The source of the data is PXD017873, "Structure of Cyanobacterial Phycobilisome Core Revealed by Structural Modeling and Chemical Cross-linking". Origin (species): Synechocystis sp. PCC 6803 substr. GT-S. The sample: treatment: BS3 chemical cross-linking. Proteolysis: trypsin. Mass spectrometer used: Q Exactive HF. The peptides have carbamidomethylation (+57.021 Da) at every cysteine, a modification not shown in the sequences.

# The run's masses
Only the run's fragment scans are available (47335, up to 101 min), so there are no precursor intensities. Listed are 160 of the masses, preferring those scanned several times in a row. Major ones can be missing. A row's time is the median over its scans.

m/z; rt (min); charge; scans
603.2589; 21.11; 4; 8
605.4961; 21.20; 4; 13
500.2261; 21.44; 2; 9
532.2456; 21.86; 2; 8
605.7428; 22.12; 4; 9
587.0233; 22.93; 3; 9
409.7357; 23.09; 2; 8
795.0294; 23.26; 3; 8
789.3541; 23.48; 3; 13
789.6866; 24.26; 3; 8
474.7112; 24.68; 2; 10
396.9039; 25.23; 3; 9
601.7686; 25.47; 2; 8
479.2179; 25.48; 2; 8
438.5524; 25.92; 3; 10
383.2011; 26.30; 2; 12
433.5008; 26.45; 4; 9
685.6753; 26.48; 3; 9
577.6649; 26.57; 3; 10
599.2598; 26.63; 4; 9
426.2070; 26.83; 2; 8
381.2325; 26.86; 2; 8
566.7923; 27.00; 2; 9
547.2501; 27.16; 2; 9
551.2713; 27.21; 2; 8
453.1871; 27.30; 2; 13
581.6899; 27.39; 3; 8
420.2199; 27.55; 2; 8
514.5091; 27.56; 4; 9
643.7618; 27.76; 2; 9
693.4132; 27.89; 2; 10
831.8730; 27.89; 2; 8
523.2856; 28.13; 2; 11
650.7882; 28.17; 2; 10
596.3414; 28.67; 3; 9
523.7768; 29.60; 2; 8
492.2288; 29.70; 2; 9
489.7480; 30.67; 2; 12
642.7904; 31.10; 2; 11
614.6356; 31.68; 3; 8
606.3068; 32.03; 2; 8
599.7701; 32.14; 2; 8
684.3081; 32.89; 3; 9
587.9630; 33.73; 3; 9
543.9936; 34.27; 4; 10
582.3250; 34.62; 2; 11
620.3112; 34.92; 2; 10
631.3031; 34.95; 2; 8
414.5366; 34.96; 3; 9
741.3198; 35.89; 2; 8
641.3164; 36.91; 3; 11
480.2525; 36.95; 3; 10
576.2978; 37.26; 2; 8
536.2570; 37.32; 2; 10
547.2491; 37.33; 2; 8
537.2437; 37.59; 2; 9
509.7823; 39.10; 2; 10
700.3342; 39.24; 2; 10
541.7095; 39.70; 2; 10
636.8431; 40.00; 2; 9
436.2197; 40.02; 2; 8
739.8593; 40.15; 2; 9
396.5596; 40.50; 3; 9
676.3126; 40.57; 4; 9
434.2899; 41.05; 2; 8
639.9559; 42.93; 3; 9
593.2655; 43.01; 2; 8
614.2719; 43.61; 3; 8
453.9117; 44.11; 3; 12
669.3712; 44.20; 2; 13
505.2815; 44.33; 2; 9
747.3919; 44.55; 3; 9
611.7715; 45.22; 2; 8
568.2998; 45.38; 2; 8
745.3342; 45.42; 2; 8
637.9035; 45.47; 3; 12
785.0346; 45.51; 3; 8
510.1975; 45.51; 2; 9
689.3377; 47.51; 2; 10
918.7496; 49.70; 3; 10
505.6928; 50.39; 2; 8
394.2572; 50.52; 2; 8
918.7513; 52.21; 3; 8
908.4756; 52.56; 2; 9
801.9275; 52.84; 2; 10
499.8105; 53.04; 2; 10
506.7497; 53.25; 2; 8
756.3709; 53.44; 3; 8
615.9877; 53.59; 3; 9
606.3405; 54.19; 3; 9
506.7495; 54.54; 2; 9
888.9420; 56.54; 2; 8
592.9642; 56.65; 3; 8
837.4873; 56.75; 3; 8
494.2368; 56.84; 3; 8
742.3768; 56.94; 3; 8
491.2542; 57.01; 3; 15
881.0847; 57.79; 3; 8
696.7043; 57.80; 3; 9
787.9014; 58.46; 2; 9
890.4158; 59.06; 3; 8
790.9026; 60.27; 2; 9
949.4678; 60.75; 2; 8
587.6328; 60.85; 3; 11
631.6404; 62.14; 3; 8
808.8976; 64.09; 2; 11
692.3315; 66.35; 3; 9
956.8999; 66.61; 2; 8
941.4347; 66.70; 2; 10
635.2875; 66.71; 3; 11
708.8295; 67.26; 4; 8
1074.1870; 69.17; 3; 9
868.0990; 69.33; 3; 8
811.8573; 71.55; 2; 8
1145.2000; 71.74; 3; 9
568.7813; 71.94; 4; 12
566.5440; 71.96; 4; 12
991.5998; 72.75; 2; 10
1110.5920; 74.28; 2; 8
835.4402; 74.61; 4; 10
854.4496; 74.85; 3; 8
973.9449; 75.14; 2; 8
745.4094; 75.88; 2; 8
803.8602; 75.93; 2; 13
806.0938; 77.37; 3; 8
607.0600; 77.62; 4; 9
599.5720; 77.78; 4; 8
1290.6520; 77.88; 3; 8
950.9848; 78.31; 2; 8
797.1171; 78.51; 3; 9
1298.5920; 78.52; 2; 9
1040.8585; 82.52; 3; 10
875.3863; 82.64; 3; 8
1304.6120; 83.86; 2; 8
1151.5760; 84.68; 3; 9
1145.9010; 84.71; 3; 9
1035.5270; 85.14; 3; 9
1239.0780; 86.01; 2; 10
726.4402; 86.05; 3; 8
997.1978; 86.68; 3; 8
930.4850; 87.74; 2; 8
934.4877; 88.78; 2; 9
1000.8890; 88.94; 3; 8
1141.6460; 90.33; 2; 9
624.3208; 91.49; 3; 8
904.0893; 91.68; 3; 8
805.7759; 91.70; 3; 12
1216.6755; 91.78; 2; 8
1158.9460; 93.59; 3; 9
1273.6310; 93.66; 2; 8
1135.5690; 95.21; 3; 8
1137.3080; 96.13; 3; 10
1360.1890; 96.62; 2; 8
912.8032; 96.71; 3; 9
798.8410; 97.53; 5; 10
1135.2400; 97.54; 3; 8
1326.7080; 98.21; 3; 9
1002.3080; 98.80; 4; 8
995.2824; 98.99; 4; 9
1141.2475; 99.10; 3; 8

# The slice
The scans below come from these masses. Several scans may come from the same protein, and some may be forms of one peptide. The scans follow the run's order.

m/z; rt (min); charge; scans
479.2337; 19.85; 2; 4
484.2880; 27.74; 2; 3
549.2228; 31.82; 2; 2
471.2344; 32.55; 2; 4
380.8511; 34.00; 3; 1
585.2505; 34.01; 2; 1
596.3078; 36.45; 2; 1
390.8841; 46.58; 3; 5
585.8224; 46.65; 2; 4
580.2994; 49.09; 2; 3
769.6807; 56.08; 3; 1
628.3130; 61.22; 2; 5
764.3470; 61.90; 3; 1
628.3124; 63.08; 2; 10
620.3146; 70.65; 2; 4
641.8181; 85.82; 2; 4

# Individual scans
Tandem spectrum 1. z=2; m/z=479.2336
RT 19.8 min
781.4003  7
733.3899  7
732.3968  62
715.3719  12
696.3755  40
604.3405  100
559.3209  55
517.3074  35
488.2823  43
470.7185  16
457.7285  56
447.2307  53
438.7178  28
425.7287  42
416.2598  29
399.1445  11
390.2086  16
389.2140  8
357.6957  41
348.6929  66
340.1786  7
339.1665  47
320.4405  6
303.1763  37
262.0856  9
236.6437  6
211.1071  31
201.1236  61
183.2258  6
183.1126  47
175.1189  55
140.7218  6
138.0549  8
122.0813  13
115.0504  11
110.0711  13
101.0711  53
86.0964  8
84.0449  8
Peptide call: [Carbamyl]-AM[Oxidation]HAVVDR
Confidence: 0.85
Alternatives: something else 0.15
Source protein: Ribulose bisphosphate carboxylase large chain (cbbL, P54205)
Peaks accounted for: y1+ 175.1189, y3+ 389.2140, y4+ 488.2823, y5+ 559.3209, y6+ 696.3755, y6++ 348.6929, b1+ 115.0504, b2+ 262.0856, b3+ 399.1445, y6-NH3++ 340.1786, prec-CH4SO++ 447.2307, prec-NH3++ 470.7185, imm H 110.0711

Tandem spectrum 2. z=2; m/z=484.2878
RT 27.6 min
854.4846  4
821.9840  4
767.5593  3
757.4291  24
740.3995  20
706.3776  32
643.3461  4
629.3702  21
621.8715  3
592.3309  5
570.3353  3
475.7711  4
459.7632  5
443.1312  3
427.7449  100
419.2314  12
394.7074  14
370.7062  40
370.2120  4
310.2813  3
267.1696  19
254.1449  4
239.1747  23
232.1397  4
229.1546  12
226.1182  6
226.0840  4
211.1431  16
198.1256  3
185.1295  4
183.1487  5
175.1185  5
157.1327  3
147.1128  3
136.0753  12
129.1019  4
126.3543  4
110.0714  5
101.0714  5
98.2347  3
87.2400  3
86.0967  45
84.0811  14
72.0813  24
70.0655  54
Peptide call: IPQGQVIGR
Confidence: 0.98
Source protein: Slr0442 protein (slr0442, P74375)
Peaks accounted for: y1+ 175.1185, y2+ 232.1397, y6+ 629.3702, y7+ 757.4291, y8+ 854.4846, y8++ 427.7449, b2+ 211.1431, y7-NH3+ 740.3995, y7-NH3++ 370.7062, y8-NH3++ 419.2314, a2+ 183.1487, prec-NH3++ 475.7711, PQ internal 226.1182, imm P 70.0655, imm V 72.0813, imm L/I 86.0967, imm Q 101.0714

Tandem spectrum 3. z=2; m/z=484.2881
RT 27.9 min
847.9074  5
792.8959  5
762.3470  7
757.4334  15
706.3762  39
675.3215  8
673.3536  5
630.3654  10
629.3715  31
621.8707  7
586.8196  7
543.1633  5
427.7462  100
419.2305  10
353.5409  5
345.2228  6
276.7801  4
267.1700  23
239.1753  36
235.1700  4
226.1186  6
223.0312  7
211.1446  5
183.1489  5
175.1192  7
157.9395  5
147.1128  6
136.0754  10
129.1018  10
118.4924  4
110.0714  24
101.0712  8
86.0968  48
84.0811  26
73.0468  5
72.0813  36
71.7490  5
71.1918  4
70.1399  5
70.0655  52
Same precursor as scan 2 and at about the same time. The peaks in common include that scan's b2+, y1+, y6+, y7+ and y8++.
Peptide call: IPQGQVIGR
Confidence: 0.95
Source protein: Slr0442 protein (slr0442, P74375)
Peaks accounted for: y1+ 175.1192, y3+ 345.2228, y6+ 629.3715, y7+ 757.4334, y8++ 427.7462, b2+ 211.1446, y8-NH3++ 419.2305, a2+ 183.1489, PQ internal 226.1186, imm P 70.0655, imm V 72.0813, imm L/I 86.0968, imm Q 101.0712

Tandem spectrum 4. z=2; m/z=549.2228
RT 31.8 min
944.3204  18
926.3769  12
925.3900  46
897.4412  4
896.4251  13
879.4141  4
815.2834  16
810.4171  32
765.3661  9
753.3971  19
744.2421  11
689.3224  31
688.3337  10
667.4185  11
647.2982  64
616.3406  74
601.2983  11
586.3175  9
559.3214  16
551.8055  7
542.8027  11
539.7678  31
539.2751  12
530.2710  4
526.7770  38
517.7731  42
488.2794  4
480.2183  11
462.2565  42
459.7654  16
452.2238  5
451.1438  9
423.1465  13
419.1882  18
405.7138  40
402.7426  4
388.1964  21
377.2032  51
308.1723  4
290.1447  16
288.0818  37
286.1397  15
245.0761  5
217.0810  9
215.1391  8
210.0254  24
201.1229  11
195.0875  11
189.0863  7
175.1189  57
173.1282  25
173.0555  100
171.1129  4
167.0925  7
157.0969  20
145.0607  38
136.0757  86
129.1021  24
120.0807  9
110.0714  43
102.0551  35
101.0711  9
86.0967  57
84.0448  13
Peptide call: [Carbamyl]-EDYVEEDR
Confidence: 0.90
Source protein: Ribulose bisphosphate carboxylase large chain (cbbL, P54205)
Peaks accounted for: y1+ 175.1189, y2+ 290.1447, y3+ 419.1882, y5+ 647.2982, y7+ 925.3900, b1+ 173.0555, b2+ 288.0818, b3+ 451.1438, a1+ 145.0607, a3+ 423.1465, imm E-H2O 84.0448, imm E 102.0551, imm Y 136.0757

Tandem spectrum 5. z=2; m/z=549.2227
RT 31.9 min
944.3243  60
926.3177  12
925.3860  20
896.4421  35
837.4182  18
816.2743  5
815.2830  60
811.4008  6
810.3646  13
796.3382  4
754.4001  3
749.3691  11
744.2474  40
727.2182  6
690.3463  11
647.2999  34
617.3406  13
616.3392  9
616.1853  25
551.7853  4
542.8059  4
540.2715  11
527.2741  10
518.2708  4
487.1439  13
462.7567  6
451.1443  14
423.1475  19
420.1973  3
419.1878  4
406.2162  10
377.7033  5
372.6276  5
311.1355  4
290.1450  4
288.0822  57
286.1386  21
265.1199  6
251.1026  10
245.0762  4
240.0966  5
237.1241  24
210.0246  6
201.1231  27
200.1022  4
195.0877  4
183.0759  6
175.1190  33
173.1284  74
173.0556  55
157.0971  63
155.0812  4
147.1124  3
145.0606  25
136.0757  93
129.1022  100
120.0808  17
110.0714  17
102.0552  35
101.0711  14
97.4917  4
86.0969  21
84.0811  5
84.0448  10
The same precursor as scan 4 and at about the same time. Recurring here: scan 4's b1+, b2+, b3+, y1+, y2+, y3+, y5+ and y7+.
Peptide call: [Carbamyl]-EDYVEEDR
Confidence: 0.90
Source protein: Ribulose bisphosphate carboxylase large chain (cbbL, P54205)
Peaks accounted for: y1+ 175.1190, y2+ 290.1450, y3+ 419.1878, y5+ 647.2999, y6+ 810.3646, y7+ 925.3860, b1+ 173.0556, b2+ 288.0822, b3+ 451.1443, a1+ 145.0606, a3+ 423.1475, imm E-H2O 84.0448, imm E 102.0552, imm Y 136.0757

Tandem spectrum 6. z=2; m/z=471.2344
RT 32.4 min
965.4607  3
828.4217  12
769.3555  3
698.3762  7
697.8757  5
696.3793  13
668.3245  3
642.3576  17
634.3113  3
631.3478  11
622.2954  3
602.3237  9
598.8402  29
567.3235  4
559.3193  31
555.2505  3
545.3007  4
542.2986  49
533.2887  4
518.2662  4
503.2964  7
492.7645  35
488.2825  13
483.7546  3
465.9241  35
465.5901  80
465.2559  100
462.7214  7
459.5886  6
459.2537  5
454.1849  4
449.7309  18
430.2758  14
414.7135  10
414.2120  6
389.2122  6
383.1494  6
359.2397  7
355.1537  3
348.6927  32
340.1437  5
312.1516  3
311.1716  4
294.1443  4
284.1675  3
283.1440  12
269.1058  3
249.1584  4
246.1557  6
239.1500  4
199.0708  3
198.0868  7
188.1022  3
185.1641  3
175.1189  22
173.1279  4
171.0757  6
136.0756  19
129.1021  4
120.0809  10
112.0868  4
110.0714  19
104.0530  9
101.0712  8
Against scan 1, this peptide measures about 16.00 Da lighter. Recurring here: scan 1's y1+, y3+, y4+, y5+, y6+ and y6++. Moved by the same mass: that scan's b3+ to 383.1494.
Peptide call: [Carbamyl]-AMHAVVDR
Confidence: 0.85
Alternatives: something else 0.15
Source protein: Ribulose bisphosphate carboxylase large chain (cbbL, P54205)
Peaks accounted for: y1+ 175.1189, y3+ 389.2122, y4+ 488.2825, y5+ 559.3193, y6+ 696.3793, y6++ 348.6927, y7++ 414.2120, b3+ 383.1494, b4+ 454.1849, y5-NH3+ 542.2986, b6-H2O+ 634.3113, a3+ 355.1537, prec-NH3++ 462.7214, MHA internal 340.1437, imm M 104.0530, imm H 110.0714, imm R-NH3 112.0868

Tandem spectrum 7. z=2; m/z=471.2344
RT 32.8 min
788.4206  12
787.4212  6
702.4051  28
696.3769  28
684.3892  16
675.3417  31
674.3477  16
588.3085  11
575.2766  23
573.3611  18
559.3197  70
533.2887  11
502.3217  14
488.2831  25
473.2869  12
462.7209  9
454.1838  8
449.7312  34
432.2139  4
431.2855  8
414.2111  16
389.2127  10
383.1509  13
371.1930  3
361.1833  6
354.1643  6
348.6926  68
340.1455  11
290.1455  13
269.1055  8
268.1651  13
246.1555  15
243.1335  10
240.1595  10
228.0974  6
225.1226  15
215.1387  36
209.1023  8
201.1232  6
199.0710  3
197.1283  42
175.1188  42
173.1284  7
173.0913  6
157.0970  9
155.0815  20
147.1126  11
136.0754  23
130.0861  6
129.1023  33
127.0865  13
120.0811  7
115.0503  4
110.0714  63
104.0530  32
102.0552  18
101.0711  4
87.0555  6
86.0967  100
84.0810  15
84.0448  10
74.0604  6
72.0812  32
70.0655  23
The same precursor as scan 6 and at about the same time. The peaks in common include scan 6's b4+, y1+, y3+, y4+, y5+, y6+, y6++ and y7++.
Peptide call: [Carbamyl]-AMHAVVDR
Confidence: 0.85
Alternatives: something else 0.15
Source protein: Ribulose bisphosphate carboxylase large chain (cbbL, P54205)
Peaks accounted for: y1+ 175.1188, y2+ 290.1455, y3+ 389.2127, y4+ 488.2831, y5+ 559.3197, y6+ 696.3769, y6++ 348.6926, y7++ 414.2111, b1+ 115.0503, b3+ 383.1509, b4+ 454.1838, a1+ 87.0555, prec-NH3++ 462.7209, MHA internal 340.1455, imm V 72.0812, imm M 104.0530, imm H 110.0714

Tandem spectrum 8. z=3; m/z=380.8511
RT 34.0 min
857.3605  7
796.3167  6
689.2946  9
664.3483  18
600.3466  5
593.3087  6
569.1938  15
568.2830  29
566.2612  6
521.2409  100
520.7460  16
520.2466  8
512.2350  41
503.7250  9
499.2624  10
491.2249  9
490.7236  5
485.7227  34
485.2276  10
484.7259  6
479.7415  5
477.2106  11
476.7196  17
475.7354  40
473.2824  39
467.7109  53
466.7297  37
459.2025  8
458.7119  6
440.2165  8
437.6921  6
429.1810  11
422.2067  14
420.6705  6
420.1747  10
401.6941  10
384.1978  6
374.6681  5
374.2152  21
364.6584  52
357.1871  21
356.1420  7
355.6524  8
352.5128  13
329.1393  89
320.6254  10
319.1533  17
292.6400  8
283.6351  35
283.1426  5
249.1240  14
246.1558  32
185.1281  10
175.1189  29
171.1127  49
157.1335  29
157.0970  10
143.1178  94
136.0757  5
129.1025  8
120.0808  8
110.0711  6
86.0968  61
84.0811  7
Peptide call: unknown

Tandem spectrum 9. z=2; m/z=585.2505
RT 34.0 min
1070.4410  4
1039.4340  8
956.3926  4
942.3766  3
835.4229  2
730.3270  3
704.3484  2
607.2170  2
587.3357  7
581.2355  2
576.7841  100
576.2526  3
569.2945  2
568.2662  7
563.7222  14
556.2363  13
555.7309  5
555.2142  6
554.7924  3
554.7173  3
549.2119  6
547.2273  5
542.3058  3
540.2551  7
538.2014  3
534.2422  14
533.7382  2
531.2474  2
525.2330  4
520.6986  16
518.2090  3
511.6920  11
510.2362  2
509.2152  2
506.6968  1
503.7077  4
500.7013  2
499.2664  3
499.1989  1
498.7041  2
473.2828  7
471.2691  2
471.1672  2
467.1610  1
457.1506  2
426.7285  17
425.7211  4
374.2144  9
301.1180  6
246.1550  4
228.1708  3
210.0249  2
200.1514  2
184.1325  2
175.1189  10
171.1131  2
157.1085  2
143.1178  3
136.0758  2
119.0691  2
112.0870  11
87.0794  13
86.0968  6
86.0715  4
Peptide call: VALEACVQAR and an iron(III) ion in place of three protons (+52.911 Da), position not fixed by the fragments
Confidence: 0.40
Alternatives: something else 0.60
Source protein: Ribulose bisphosphate carboxylase large chain (cbbL, P54205), if the peptide is right
Peaks accounted for: y1+ 175.1189, y2+ 246.1550, y3+ 374.2144, y4+ 473.2828, y6+ 704.3484, y9+ 1070.4410, b2+ 171.1131, y1-H2O+ 157.1085, a2+ 143.1178, prec-H2O++ 576.2526, imm L/I 86.0968, imm R-NH3 112.0870

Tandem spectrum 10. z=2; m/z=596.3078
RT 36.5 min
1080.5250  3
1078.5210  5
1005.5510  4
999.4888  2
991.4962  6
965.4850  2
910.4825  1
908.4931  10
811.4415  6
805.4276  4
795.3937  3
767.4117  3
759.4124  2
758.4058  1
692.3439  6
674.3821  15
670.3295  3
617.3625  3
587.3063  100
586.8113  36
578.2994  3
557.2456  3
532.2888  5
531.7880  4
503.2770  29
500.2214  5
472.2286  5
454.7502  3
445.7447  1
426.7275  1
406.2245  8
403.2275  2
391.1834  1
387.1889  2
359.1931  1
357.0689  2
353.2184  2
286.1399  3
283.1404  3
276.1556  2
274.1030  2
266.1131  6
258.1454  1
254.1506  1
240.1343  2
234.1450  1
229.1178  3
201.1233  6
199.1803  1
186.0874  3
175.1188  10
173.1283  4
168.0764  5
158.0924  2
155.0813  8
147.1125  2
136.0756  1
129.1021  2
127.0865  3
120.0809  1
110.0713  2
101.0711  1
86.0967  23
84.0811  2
Peptide call: LSGEISTLDEK
Confidence: 0.99
Source protein: Phosphomannomutase (slr5051, Q6ZES9)
Peaks accounted for: y1+ 147.1125, y2+ 276.1556, y3+ 391.1834, y6+ 692.3439, y7+ 805.4276, y9+ 991.4962, y10+ 1078.5210, b2+ 201.1233, b3+ 258.1454, b4+ 387.1889, b6+ 587.3063, y1-H2O+ 129.1021, b3-H2O+ 240.1343, b7-H2O+ 670.3295, a2+ 173.1283, a4+ 359.1931, LD internal 229.1178, SGE internal 274.1030, imm K-NH3 84.0811, imm L/I 86.0967

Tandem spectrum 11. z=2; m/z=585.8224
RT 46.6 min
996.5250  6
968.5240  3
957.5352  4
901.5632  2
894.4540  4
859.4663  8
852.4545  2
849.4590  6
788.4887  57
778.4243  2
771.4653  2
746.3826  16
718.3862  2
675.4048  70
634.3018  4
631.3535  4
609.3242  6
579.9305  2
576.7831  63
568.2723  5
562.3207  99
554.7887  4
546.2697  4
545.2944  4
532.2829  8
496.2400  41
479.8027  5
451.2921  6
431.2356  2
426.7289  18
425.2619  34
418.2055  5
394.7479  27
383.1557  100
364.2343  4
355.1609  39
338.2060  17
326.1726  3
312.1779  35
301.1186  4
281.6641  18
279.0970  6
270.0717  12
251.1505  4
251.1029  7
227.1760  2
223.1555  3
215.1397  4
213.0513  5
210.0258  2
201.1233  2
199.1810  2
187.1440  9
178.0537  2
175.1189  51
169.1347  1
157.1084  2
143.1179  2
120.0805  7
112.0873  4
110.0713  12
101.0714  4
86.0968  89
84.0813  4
Peptide call: DN[Ammonia-loss]GILLHIHR
Confidence: 0.75
Alternatives: something else 0.25
Source protein: Ribulose bisphosphate carboxylase large chain (cbbL, P54205), if the peptide is right
Peaks accounted for: y1+ 175.1189, y2+ 312.1779, y3+ 425.2619, y4+ 562.3207, y5+ 675.4048, y5++ 338.2060, y6+ 788.4887, y6++ 394.7479, y7++ 451.2921, y8++ 479.8027, b2+ 213.0513, b3+ 270.0717, b4+ 383.1557, b5+ 496.2400, b6+ 609.3242, b7+ 746.3826, b8+ 859.4663, b9+ 996.5250, y1-H2O+ 157.1084, y4-NH3+ 545.2944, y6-NH3+ 771.4653, a4+ 355.1609, a7+ 718.3862, IL-CO internal 199.1810, LH-CO internal 223.1555, IL internal 227.1760, LH internal 251.1505, LLH internal 364.2343, imm L/I 86.0968, imm H 110.0713, imm R-NH3 112.0873

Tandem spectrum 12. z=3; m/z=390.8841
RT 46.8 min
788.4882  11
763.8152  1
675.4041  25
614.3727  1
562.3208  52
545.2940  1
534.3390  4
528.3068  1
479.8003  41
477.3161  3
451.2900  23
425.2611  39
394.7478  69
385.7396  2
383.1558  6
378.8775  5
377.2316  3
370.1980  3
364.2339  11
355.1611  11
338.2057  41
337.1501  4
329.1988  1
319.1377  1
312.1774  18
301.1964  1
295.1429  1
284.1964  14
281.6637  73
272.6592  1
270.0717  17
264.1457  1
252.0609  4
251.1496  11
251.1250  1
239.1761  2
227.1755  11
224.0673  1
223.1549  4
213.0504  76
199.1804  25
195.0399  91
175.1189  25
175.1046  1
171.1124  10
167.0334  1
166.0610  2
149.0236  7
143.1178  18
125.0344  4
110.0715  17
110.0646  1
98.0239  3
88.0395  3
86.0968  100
Peptide call: DN[Ammonia-loss]GILLHIHR
Confidence: 0.75
Alternatives: something else 0.25
Source protein: Ribulose bisphosphate carboxylase large chain (cbbL, P54205), if the peptide is right
Peaks accounted for: y1+ 175.1189, y2+ 312.1774, y3+ 425.2611, y4+ 562.3208, y4++ 281.6637, y5+ 675.4041, y5++ 338.2057, y6+ 788.4882, y6++ 394.7478, y7++ 451.2900, y7+++ 301.1964, y8++ 479.8003, y9++ 528.3068, b2+ 213.0504, b3+ 270.0717, b4+ 383.1558, y4-NH3+ 545.2940, b2-H2O+ 195.0399, b3-H2O+ 252.0609, a1+ 88.0395, a4+ 355.1611, GI-CO internal 143.1178, GI internal 171.1124, IL-CO internal 199.1804, LH-CO internal 223.1549, IL internal 227.1755, LH internal 251.1496, GIL internal 284.1964, LLH internal 364.2339, ILLH internal 477.3161, imm L/I 86.0968, imm H 110.0715

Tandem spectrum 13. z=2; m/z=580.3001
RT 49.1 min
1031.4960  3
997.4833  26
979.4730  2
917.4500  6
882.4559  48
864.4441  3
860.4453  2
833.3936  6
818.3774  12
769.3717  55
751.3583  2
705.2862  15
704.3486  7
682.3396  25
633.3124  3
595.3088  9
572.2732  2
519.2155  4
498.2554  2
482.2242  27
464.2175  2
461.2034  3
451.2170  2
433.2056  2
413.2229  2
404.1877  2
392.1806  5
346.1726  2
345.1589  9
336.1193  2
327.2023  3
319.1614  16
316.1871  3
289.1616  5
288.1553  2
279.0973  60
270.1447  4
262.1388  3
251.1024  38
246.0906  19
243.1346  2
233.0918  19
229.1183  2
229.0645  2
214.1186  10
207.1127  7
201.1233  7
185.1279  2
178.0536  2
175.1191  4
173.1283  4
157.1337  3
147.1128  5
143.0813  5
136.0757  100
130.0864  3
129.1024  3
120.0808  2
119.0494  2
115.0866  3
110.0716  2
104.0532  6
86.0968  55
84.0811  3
Peptide call: [Carbamyl]-VALEACVQAR
Confidence: 0.40
Alternatives: something else 0.60
Source protein: Ribulose bisphosphate carboxylase large chain (cbbL, P54205), if the peptide is right
Peaks accounted for: y1+ 175.1191, y5+ 633.3124, y6+ 704.3486, y7+ 833.3936, b1+ 143.0813, b2+ 214.1186, b3+ 327.2023, a1+ 115.0866, imm L/I 86.0968

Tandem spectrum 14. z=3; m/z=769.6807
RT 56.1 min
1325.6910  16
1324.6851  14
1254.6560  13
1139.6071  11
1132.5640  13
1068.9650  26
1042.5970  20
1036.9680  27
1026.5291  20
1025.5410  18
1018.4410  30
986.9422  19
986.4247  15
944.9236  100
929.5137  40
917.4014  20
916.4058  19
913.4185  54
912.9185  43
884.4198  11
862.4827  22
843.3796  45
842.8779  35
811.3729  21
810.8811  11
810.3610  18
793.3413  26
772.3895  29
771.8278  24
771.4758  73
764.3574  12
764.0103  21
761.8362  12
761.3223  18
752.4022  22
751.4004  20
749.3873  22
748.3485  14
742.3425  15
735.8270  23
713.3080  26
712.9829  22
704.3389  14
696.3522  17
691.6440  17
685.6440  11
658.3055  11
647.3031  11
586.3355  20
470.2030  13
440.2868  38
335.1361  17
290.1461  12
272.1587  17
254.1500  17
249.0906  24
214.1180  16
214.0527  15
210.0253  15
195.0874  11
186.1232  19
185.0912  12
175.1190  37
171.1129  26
Relative to scan 4, the neutral mass is about 1209.59 Da heavier. Recurring here: scan 4's y1+, y2+ and y5+.
Peptide call: GITM[Oxidation]GFVDLM[Oxidation]REDYVEEDR
Confidence: 0.99
Source protein: Ribulose bisphosphate carboxylase large chain (cbbL, P54205)
Peaks accounted for: y1+ 175.1190, y2+ 290.1461, y5+ 647.3031, y6+ 810.3610, y11++ 735.8270, y12++ 793.3413, y13++ 842.8779, y14++ 916.4058, y16++ 1018.4410, y17++ 1068.9650, y17+++ 712.9829, b2+ 171.1129, b3+ 272.1587, b16++ 944.9236, y13-CH4SO++ 810.8811, y17-CH4SO++ 1036.9680, b3-H2O+ 254.1500, b7-H2O+ 704.3389, prec-CH4SO+++ 748.3485, prec-NH3+++ 764.0103, y13++ isotope 843.3796

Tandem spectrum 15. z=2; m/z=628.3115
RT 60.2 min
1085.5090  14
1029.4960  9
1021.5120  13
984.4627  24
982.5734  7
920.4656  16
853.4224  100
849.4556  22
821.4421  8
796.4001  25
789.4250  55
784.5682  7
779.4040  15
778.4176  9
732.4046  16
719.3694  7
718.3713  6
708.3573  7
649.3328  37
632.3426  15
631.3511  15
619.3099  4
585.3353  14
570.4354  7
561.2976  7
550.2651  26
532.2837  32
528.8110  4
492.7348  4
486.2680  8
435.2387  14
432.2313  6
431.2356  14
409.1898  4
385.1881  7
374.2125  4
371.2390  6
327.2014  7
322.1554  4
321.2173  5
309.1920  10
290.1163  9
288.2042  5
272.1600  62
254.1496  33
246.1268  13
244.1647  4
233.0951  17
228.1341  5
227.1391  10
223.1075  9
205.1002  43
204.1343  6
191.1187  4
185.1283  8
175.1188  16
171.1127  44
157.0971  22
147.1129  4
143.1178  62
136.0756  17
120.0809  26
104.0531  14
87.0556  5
Relative to scan 14, this peptide measures about 1051.41 Da lighter. The peaks in common include scan 14's b2+, b3+ and y1+. Shifted by that mass, divided by the ion's charge: that scan's y16++ to 492.7348 (y8++ here).
Peptide call: GITMGFVDLM[Oxidation]R
Confidence: 0.99
Source protein: Ribulose bisphosphate carboxylase large chain (cbbL, P54205)
Peaks accounted for: y1+ 175.1188, y2+ 322.1554, y3+ 435.2387, y4+ 550.2651, y5+ 649.3328, y6+ 796.4001, y7+ 853.4224, y8+ 984.4627, y8++ 492.7348, y9+ 1085.5090, b2+ 171.1127, b3+ 272.1600, y3-CH4SO+ 371.2390, y4-CH4SO+ 486.2680, y5-CH4SO+ 585.3353, y6-CH4SO+ 732.4046, y7-CH4SO+ 789.4250, y8-CH4SO+ 920.4656, y9-CH4SO+ 1021.5120, b3-H2O+ 254.1496, b4-H2O+ 385.1881, a2+ 143.1178, a3+ 244.1647, prec-H2O++ 619.3099, TM-CO internal 205.1002, TM internal 233.0951, TMG internal 290.1163, imm M 104.0531, imm F 120.0809

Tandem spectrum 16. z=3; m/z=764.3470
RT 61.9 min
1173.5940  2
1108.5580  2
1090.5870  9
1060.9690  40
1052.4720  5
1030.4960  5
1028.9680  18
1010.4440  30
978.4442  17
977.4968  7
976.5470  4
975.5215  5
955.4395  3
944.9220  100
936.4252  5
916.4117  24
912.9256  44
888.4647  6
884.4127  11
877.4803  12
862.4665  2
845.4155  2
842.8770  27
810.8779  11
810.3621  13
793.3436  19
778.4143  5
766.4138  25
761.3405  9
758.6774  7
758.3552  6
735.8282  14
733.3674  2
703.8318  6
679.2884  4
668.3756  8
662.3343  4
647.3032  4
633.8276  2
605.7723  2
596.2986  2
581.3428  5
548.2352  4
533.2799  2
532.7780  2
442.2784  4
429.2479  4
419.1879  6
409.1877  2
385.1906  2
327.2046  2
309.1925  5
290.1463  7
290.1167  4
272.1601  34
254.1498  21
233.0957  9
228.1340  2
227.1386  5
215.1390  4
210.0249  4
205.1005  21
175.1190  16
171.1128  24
Relative to scan 14, the neutral mass is about 16.00 Da lighter. The peaks in common include scan 14's y1+, y2+, y5+, y6+, y11++, y12++, y13++ and y14++. Shifted by that mass, divided by the ion's charge: that scan's y16++ to 1010.4440, y17++ to 1060.9690.
Peptide call: GITMGFVDLM[Oxidation]REDYVEEDR
Confidence: 0.99
Source protein: Ribulose bisphosphate carboxylase large chain (cbbL, P54205)
Peaks accounted for: y1+ 175.1190, y2+ 290.1463, y3+ 419.1879, y4+ 548.2352, y5+ 647.3032, y6+ 810.3621, y9++ 605.7723, y10++ 679.2884, y11++ 735.8282, y12++ 793.3436, y13++ 842.8770, y14++ 916.4117, y15++ 944.9220, y16++ 1010.4440, y17++ 1060.9690, b2+ 171.1128, b3+ 272.1601, y11-CH4SO++ 703.8318, y12-CH4SO++ 761.3405, y13-CH4SO++ 810.8779, y14-CH4SO++ 884.4127, y15-CH4SO++ 912.9256, y16-CH4SO++ 978.4442, y17-CH4SO++ 1028.9680, b3-H2O+ 254.1498, b4-H2O+ 385.1906, prec-NH3+++ 758.6774, TM-CO internal 205.1005, IT internal 215.1390, TM internal 233.0957, TMG internal 290.1167

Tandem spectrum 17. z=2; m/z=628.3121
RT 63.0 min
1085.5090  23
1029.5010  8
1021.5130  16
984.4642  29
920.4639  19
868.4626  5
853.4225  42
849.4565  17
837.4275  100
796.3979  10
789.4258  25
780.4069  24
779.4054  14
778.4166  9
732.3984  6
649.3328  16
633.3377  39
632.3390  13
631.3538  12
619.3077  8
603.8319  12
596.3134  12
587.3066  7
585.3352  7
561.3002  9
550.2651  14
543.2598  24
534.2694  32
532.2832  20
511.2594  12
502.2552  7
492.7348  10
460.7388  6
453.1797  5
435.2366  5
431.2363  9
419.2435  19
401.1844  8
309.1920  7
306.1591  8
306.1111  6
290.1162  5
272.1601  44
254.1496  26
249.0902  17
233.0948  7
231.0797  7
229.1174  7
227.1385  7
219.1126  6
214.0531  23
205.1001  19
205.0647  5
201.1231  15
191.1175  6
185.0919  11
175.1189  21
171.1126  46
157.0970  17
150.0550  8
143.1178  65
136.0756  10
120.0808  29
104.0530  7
Same precursor as scan 15, but 3 min later. A modification may sit on another residue here, which would move the fragments between the two sites. Shared peaks include scan 15's b2+, b3+, y1+, y8+, y8++ and y9+.
Peptide call: GITM[Oxidation]GFVDLMR
Confidence: 0.99
Source protein: Ribulose bisphosphate carboxylase large chain (cbbL, P54205)
Peaks accounted for: y1+ 175.1189, y2+ 306.1591, y3+ 419.2435, y4+ 534.2694, y5+ 633.3377, y6+ 780.4069, y7+ 837.4275, y8+ 984.4642, y8++ 492.7348, y9+ 1085.5090, y9++ 543.2598, b2+ 171.1126, b3+ 272.1601, y8-CH4SO+ 920.4639, y8-CH4SO++ 460.7388, y9-CH4SO+ 1021.5130, y9-CH4SO++ 511.2594, b3-H2O+ 254.1496, b4-H2O+ 401.1844, a2+ 143.1178, prec-CH4SO++ 596.3134, prec-H2O++ 619.3077, DL-CO internal 201.1231, M[Oxidation]G internal 205.0647, DL internal 229.1174, TM[Oxidation]-H2O internal 231.0797, TM[Oxidation] internal 249.0902, TM[Oxidation]G internal 306.1111, TM[Oxidation]GF internal 453.1797, imm M 104.0530, imm F 120.0808

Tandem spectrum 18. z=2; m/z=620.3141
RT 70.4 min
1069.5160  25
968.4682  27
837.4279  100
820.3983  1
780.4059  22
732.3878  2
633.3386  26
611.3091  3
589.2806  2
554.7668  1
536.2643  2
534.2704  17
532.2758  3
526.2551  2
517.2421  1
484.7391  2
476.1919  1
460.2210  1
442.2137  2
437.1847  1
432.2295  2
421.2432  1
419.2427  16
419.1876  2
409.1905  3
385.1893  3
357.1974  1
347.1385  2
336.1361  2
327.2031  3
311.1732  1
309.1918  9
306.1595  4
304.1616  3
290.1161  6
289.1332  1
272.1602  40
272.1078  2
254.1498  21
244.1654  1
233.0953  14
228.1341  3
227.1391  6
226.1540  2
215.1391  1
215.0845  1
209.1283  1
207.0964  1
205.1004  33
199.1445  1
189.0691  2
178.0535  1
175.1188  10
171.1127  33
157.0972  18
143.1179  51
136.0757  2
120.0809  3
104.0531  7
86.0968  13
Against scan 15, the neutral mass is about 15.99 Da lighter. The peaks in common include that scan's b2+, b3+ and y1+. Shifted by that mass: that scan's y2+ to 306.1595, y3+ to 419.2427, y4+ to 534.2704, y5+ to 633.3386, y6+ to 780.4059.
Peptide call: GITMGFVDLMR
Confidence: 0.99
Source protein: Ribulose bisphosphate carboxylase large chain (cbbL, P54205)
Peaks accounted for: y1+ 175.1188, y2+ 306.1595, y3+ 419.2427, y4+ 534.2704, y5+ 633.3386, y6+ 780.4059, y7+ 837.4279, y8+ 968.4682, y8++ 484.7391, y9+ 1069.5160, b2+ 171.1127, b3+ 272.1602, b5+ 460.2210, y2-NH3+ 289.1332, y4-NH3+ 517.2421, y7-NH3+ 820.3983, y9-H2O++ 526.2551, b3-H2O+ 254.1498, b4-H2O+ 385.1893, b5-H2O+ 442.2137, b6-H2O+ 589.2806, a2+ 143.1179, a3+ 244.1654, a5+ 432.2295, prec-H2O++ 611.3091, MG internal 189.0691, TM-CO internal 205.1004, TM-H2O internal 215.0845, IT internal 215.1391, TM internal 233.0953, TMG-H2O internal 272.1078, TMG internal 290.1161, MGF internal 336.1361, TMGF internal 437.1847, imm L/I 86.0968, imm M 104.0531, imm F 120.0809

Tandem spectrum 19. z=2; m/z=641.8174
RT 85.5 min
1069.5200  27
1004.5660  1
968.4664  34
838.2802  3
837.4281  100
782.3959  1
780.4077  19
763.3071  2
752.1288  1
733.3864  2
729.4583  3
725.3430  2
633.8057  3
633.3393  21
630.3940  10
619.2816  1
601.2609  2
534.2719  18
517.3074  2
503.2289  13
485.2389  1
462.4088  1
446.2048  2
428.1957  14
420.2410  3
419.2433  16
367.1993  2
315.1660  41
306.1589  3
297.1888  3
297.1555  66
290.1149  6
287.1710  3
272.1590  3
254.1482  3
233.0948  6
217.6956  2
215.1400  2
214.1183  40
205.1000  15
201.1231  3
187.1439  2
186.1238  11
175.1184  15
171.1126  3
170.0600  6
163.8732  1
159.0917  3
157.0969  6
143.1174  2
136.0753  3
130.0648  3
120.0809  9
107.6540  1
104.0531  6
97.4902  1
Compared with scan 18, the neutral mass is about 43.01 Da heavier. Recurring here: that scan's y2+, y3+, y4+, y5+, y6+, y7+, y8+ and y9+. Moved by the same mass: scan 18's b2+ to 214.1183, b3+ to 315.1660, b5+ to 503.2289.
Peptide call: [Carbamyl]-GITMGFVDLMR
Confidence: 0.90
Source protein: Ribulose bisphosphate carboxylase large chain (cbbL, P54205)
Peaks accounted for: y1+ 175.1184, y2+ 306.1589, y3+ 419.2433, y4+ 534.2719, y5+ 633.3393, y6+ 780.4077, y7+ 837.4281, y8+ 968.4664, y9+ 1069.5200, b2+ 214.1183, b3+ 315.1660, b4+ 446.2048, b5+ 503.2289, b3-H2O+ 297.1555, b4-H2O+ 428.1957, a2+ 186.1238, a3+ 287.1710, IT-CO internal 187.1439, TM-CO internal 205.1000, IT internal 215.1400, TM internal 233.0948, TMG internal 290.1149, imm M 104.0531, imm F 120.0809

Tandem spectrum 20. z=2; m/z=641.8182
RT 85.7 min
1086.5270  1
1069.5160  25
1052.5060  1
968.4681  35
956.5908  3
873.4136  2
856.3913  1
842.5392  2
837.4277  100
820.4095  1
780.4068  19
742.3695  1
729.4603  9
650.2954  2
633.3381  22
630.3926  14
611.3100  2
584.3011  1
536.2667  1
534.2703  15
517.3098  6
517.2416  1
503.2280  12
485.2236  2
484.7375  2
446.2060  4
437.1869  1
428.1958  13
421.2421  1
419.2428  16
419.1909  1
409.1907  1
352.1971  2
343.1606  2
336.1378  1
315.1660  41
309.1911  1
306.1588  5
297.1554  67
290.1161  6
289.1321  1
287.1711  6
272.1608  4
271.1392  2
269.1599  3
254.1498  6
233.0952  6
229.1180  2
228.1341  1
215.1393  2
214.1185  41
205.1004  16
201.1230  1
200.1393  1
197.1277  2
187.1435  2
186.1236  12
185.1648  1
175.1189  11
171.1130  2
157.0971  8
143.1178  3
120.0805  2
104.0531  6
Same precursor as scan 19 and at about the same time. Recurring here: scan 19's y2+, y3+, y4+, y5+, y6+, y7+, y8+ and y9+.
Peptide call: [Carbamyl]-GITMGFVDLMR
Confidence: 0.90
Source protein: Ribulose bisphosphate carboxylase large chain (cbbL, P54205)
Peaks accounted for: y1+ 175.1189, y2+ 306.1588, y3+ 419.2428, y4+ 534.2703, y5+ 633.3381, y6+ 780.4068, y7+ 837.4277, y8+ 968.4681, y8++ 484.7375, y9+ 1069.5160, b2+ 214.1185, b3+ 315.1660, b4+ 446.2060, b5+ 503.2280, b6+ 650.2954, y2-NH3+ 289.1321, y4-NH3+ 517.2416, b3-H2O+ 297.1554, b4-H2O+ 428.1958, a2+ 186.1236, a3+ 287.1711, IT-CO internal 187.1435, IT-H2O internal 197.1277, DL-CO internal 201.1230, TM-CO internal 205.1004, IT internal 215.1393, DL internal 229.1180, TM internal 233.0952, TMG internal 290.1161, MGF internal 336.1378, GFVD internal 419.1909, TMGF internal 437.1869, imm M 104.0531, imm F 120.0805

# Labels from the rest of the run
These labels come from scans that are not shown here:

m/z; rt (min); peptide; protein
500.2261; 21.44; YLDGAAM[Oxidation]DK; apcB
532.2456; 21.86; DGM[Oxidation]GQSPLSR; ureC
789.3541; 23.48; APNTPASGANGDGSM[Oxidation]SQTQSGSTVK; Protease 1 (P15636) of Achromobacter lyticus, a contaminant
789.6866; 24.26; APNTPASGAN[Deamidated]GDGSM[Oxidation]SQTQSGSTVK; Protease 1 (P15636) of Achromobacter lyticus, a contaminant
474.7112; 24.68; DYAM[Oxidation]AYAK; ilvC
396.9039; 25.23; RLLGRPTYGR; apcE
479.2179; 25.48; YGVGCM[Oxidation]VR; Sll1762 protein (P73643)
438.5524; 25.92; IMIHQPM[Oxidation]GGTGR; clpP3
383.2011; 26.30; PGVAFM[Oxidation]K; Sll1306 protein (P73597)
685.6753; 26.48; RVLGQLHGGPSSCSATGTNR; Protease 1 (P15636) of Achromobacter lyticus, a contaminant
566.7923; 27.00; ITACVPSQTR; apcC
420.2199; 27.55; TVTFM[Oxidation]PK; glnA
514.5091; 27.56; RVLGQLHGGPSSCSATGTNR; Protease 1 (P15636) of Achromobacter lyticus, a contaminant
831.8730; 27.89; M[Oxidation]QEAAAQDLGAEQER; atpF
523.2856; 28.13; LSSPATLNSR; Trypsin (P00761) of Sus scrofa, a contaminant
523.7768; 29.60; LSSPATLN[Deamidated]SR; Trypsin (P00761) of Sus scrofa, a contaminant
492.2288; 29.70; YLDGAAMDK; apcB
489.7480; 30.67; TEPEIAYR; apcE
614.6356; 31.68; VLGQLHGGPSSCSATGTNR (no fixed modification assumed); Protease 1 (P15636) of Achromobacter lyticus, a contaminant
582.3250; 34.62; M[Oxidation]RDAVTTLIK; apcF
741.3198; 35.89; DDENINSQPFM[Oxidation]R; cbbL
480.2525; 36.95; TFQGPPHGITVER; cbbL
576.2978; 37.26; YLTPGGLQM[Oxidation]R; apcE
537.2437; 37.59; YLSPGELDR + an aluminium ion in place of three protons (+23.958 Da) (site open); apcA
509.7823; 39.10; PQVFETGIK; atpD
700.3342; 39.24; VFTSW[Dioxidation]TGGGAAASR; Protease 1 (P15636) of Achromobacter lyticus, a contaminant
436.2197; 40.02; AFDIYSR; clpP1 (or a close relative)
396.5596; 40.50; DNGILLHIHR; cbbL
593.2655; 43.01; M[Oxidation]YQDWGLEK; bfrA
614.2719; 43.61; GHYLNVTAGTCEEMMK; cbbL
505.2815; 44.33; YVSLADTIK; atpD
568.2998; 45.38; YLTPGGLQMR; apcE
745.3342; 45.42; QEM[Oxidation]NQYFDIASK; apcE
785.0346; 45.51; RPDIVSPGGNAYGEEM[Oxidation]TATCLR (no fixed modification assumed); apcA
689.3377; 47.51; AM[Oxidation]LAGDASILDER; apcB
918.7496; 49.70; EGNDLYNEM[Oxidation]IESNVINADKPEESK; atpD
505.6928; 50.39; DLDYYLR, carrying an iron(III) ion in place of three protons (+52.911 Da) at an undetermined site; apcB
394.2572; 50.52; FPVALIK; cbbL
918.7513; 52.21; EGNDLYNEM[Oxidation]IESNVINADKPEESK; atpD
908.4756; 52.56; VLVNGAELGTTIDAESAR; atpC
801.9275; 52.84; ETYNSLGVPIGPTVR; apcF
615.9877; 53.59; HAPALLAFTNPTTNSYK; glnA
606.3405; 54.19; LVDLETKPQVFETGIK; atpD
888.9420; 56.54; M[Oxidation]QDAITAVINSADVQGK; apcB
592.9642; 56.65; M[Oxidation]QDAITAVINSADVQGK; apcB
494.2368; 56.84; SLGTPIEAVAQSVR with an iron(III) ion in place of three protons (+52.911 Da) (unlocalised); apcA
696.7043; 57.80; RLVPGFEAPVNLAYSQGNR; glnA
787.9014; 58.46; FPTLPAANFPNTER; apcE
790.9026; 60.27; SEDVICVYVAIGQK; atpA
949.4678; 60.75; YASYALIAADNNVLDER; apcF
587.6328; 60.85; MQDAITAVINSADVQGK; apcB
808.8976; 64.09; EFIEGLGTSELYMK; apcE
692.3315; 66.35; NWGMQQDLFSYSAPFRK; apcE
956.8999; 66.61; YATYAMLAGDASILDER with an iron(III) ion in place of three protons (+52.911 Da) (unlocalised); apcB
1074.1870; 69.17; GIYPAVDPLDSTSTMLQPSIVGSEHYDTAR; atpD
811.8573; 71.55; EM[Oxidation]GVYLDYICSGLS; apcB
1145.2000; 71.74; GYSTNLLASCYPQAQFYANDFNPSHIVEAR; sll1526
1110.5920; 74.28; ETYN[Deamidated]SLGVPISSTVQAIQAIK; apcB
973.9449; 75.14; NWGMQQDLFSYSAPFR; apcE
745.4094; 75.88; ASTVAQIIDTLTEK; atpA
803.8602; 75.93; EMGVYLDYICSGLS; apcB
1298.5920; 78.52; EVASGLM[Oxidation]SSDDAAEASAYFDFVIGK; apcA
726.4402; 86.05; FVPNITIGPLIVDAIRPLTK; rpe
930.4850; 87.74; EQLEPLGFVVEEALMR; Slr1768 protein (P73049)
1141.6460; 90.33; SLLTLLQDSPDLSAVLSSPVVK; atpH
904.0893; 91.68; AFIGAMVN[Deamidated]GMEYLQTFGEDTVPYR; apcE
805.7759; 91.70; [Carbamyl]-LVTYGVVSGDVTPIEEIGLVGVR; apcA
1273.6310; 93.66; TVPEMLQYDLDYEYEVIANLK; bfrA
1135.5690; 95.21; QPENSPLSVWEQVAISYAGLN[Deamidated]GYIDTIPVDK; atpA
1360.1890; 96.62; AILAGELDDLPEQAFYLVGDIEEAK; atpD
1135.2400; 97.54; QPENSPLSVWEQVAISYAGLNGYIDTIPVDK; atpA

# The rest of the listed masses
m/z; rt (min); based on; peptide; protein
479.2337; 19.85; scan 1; [Carbamyl]-AM[Oxidation]HAVVDR; cbbL
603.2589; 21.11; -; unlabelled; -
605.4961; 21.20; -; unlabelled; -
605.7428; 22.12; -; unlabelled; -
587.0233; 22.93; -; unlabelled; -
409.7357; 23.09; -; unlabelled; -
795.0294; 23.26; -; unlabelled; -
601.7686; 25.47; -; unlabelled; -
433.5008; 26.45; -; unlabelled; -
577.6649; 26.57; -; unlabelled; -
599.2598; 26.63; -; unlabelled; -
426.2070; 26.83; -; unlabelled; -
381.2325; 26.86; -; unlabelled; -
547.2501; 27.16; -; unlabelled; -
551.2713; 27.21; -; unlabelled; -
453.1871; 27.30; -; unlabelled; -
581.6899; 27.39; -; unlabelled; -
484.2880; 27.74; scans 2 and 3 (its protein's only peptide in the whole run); IPQGQVIGR; Slr0442 protein (P74375) (rests on one peptide)
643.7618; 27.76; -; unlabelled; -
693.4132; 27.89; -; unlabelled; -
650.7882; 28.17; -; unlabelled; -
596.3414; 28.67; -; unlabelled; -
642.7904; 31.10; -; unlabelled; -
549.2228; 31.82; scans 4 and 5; [Carbamyl]-EDYVEEDR; cbbL
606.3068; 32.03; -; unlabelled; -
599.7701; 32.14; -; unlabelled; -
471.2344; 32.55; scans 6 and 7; [Carbamyl]-AMHAVVDR; cbbL
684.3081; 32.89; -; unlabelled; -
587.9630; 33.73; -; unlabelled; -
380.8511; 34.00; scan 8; unlabelled; -
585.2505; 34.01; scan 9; VALEACVQAR plus an iron(III) ion in place of three protons (+52.911 Da), site not determined (only a guess); cbbL, if the peptide is right
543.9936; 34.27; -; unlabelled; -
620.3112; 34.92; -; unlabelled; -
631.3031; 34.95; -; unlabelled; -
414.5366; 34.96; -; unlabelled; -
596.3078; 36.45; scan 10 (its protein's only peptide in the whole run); LSGEISTLDEK; Phosphomannomutase (Q6ZES9) (rests on one peptide)
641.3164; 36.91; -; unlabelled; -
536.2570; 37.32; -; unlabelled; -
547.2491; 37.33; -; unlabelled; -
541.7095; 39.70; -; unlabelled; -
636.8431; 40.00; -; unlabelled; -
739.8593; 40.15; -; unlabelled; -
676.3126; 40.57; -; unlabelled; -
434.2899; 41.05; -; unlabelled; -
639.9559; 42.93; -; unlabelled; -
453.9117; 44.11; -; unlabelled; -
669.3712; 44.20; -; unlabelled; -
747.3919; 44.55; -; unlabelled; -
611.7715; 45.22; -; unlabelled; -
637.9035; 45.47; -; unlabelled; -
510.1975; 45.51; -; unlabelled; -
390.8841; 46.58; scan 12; DN[Ammonia-loss]GILLHIHR (uncertain); cbbL, if the peptide is right
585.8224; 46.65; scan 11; DN[Ammonia-loss]GILLHIHR (uncertain); cbbL, if the peptide is right
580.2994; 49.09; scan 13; [Carbamyl]-VALEACVQAR (only a guess); cbbL, if the peptide is right
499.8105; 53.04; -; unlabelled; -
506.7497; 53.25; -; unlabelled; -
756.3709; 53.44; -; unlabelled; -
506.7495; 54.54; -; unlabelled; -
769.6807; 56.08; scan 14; GITM[Oxidation]GFVDLM[Oxidation]REDYVEEDR; cbbL
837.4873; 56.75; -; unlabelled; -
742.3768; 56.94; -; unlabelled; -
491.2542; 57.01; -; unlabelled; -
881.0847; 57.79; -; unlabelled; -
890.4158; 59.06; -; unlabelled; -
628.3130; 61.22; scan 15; GITMGFVDLM[Oxidation]R; cbbL
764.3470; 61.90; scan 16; GITMGFVDLM[Oxidation]REDYVEEDR; cbbL
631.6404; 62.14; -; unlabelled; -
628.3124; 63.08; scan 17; GITM[Oxidation]GFVDLMR; cbbL
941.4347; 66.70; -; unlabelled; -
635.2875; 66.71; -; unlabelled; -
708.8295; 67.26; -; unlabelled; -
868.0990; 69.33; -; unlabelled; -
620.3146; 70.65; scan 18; GITMGFVDLMR; cbbL
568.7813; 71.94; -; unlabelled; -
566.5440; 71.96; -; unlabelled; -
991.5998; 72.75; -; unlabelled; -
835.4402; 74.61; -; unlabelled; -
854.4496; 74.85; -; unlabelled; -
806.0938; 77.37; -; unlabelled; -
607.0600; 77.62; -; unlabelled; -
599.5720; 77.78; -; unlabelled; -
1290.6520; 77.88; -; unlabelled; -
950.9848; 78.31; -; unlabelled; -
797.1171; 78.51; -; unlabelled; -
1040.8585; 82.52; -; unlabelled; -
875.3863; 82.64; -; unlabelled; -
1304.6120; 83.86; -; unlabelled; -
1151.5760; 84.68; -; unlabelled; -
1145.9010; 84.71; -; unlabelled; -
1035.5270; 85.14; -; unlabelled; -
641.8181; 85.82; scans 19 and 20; [Carbamyl]-GITMGFVDLMR; cbbL
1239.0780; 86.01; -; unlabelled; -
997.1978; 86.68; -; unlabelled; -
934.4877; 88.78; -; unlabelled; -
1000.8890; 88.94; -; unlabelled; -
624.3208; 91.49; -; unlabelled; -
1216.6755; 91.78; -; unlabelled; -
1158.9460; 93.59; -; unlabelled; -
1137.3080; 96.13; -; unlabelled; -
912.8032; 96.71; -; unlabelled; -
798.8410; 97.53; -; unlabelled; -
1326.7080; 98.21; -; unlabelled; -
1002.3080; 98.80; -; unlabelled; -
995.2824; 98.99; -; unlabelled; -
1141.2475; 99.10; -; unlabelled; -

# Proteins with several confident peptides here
- Scans 1, 4, 5, 6, 7, 14, 15, 16, 17, 18, 19 and 20: 4 peptides of Ribulose bisphosphate carboxylase large chain (cbbL, P54205). These scans cover residues 291-298 and 335-353 of its 470 residues. Scans 9, 11, 12 and 13 may belong here too.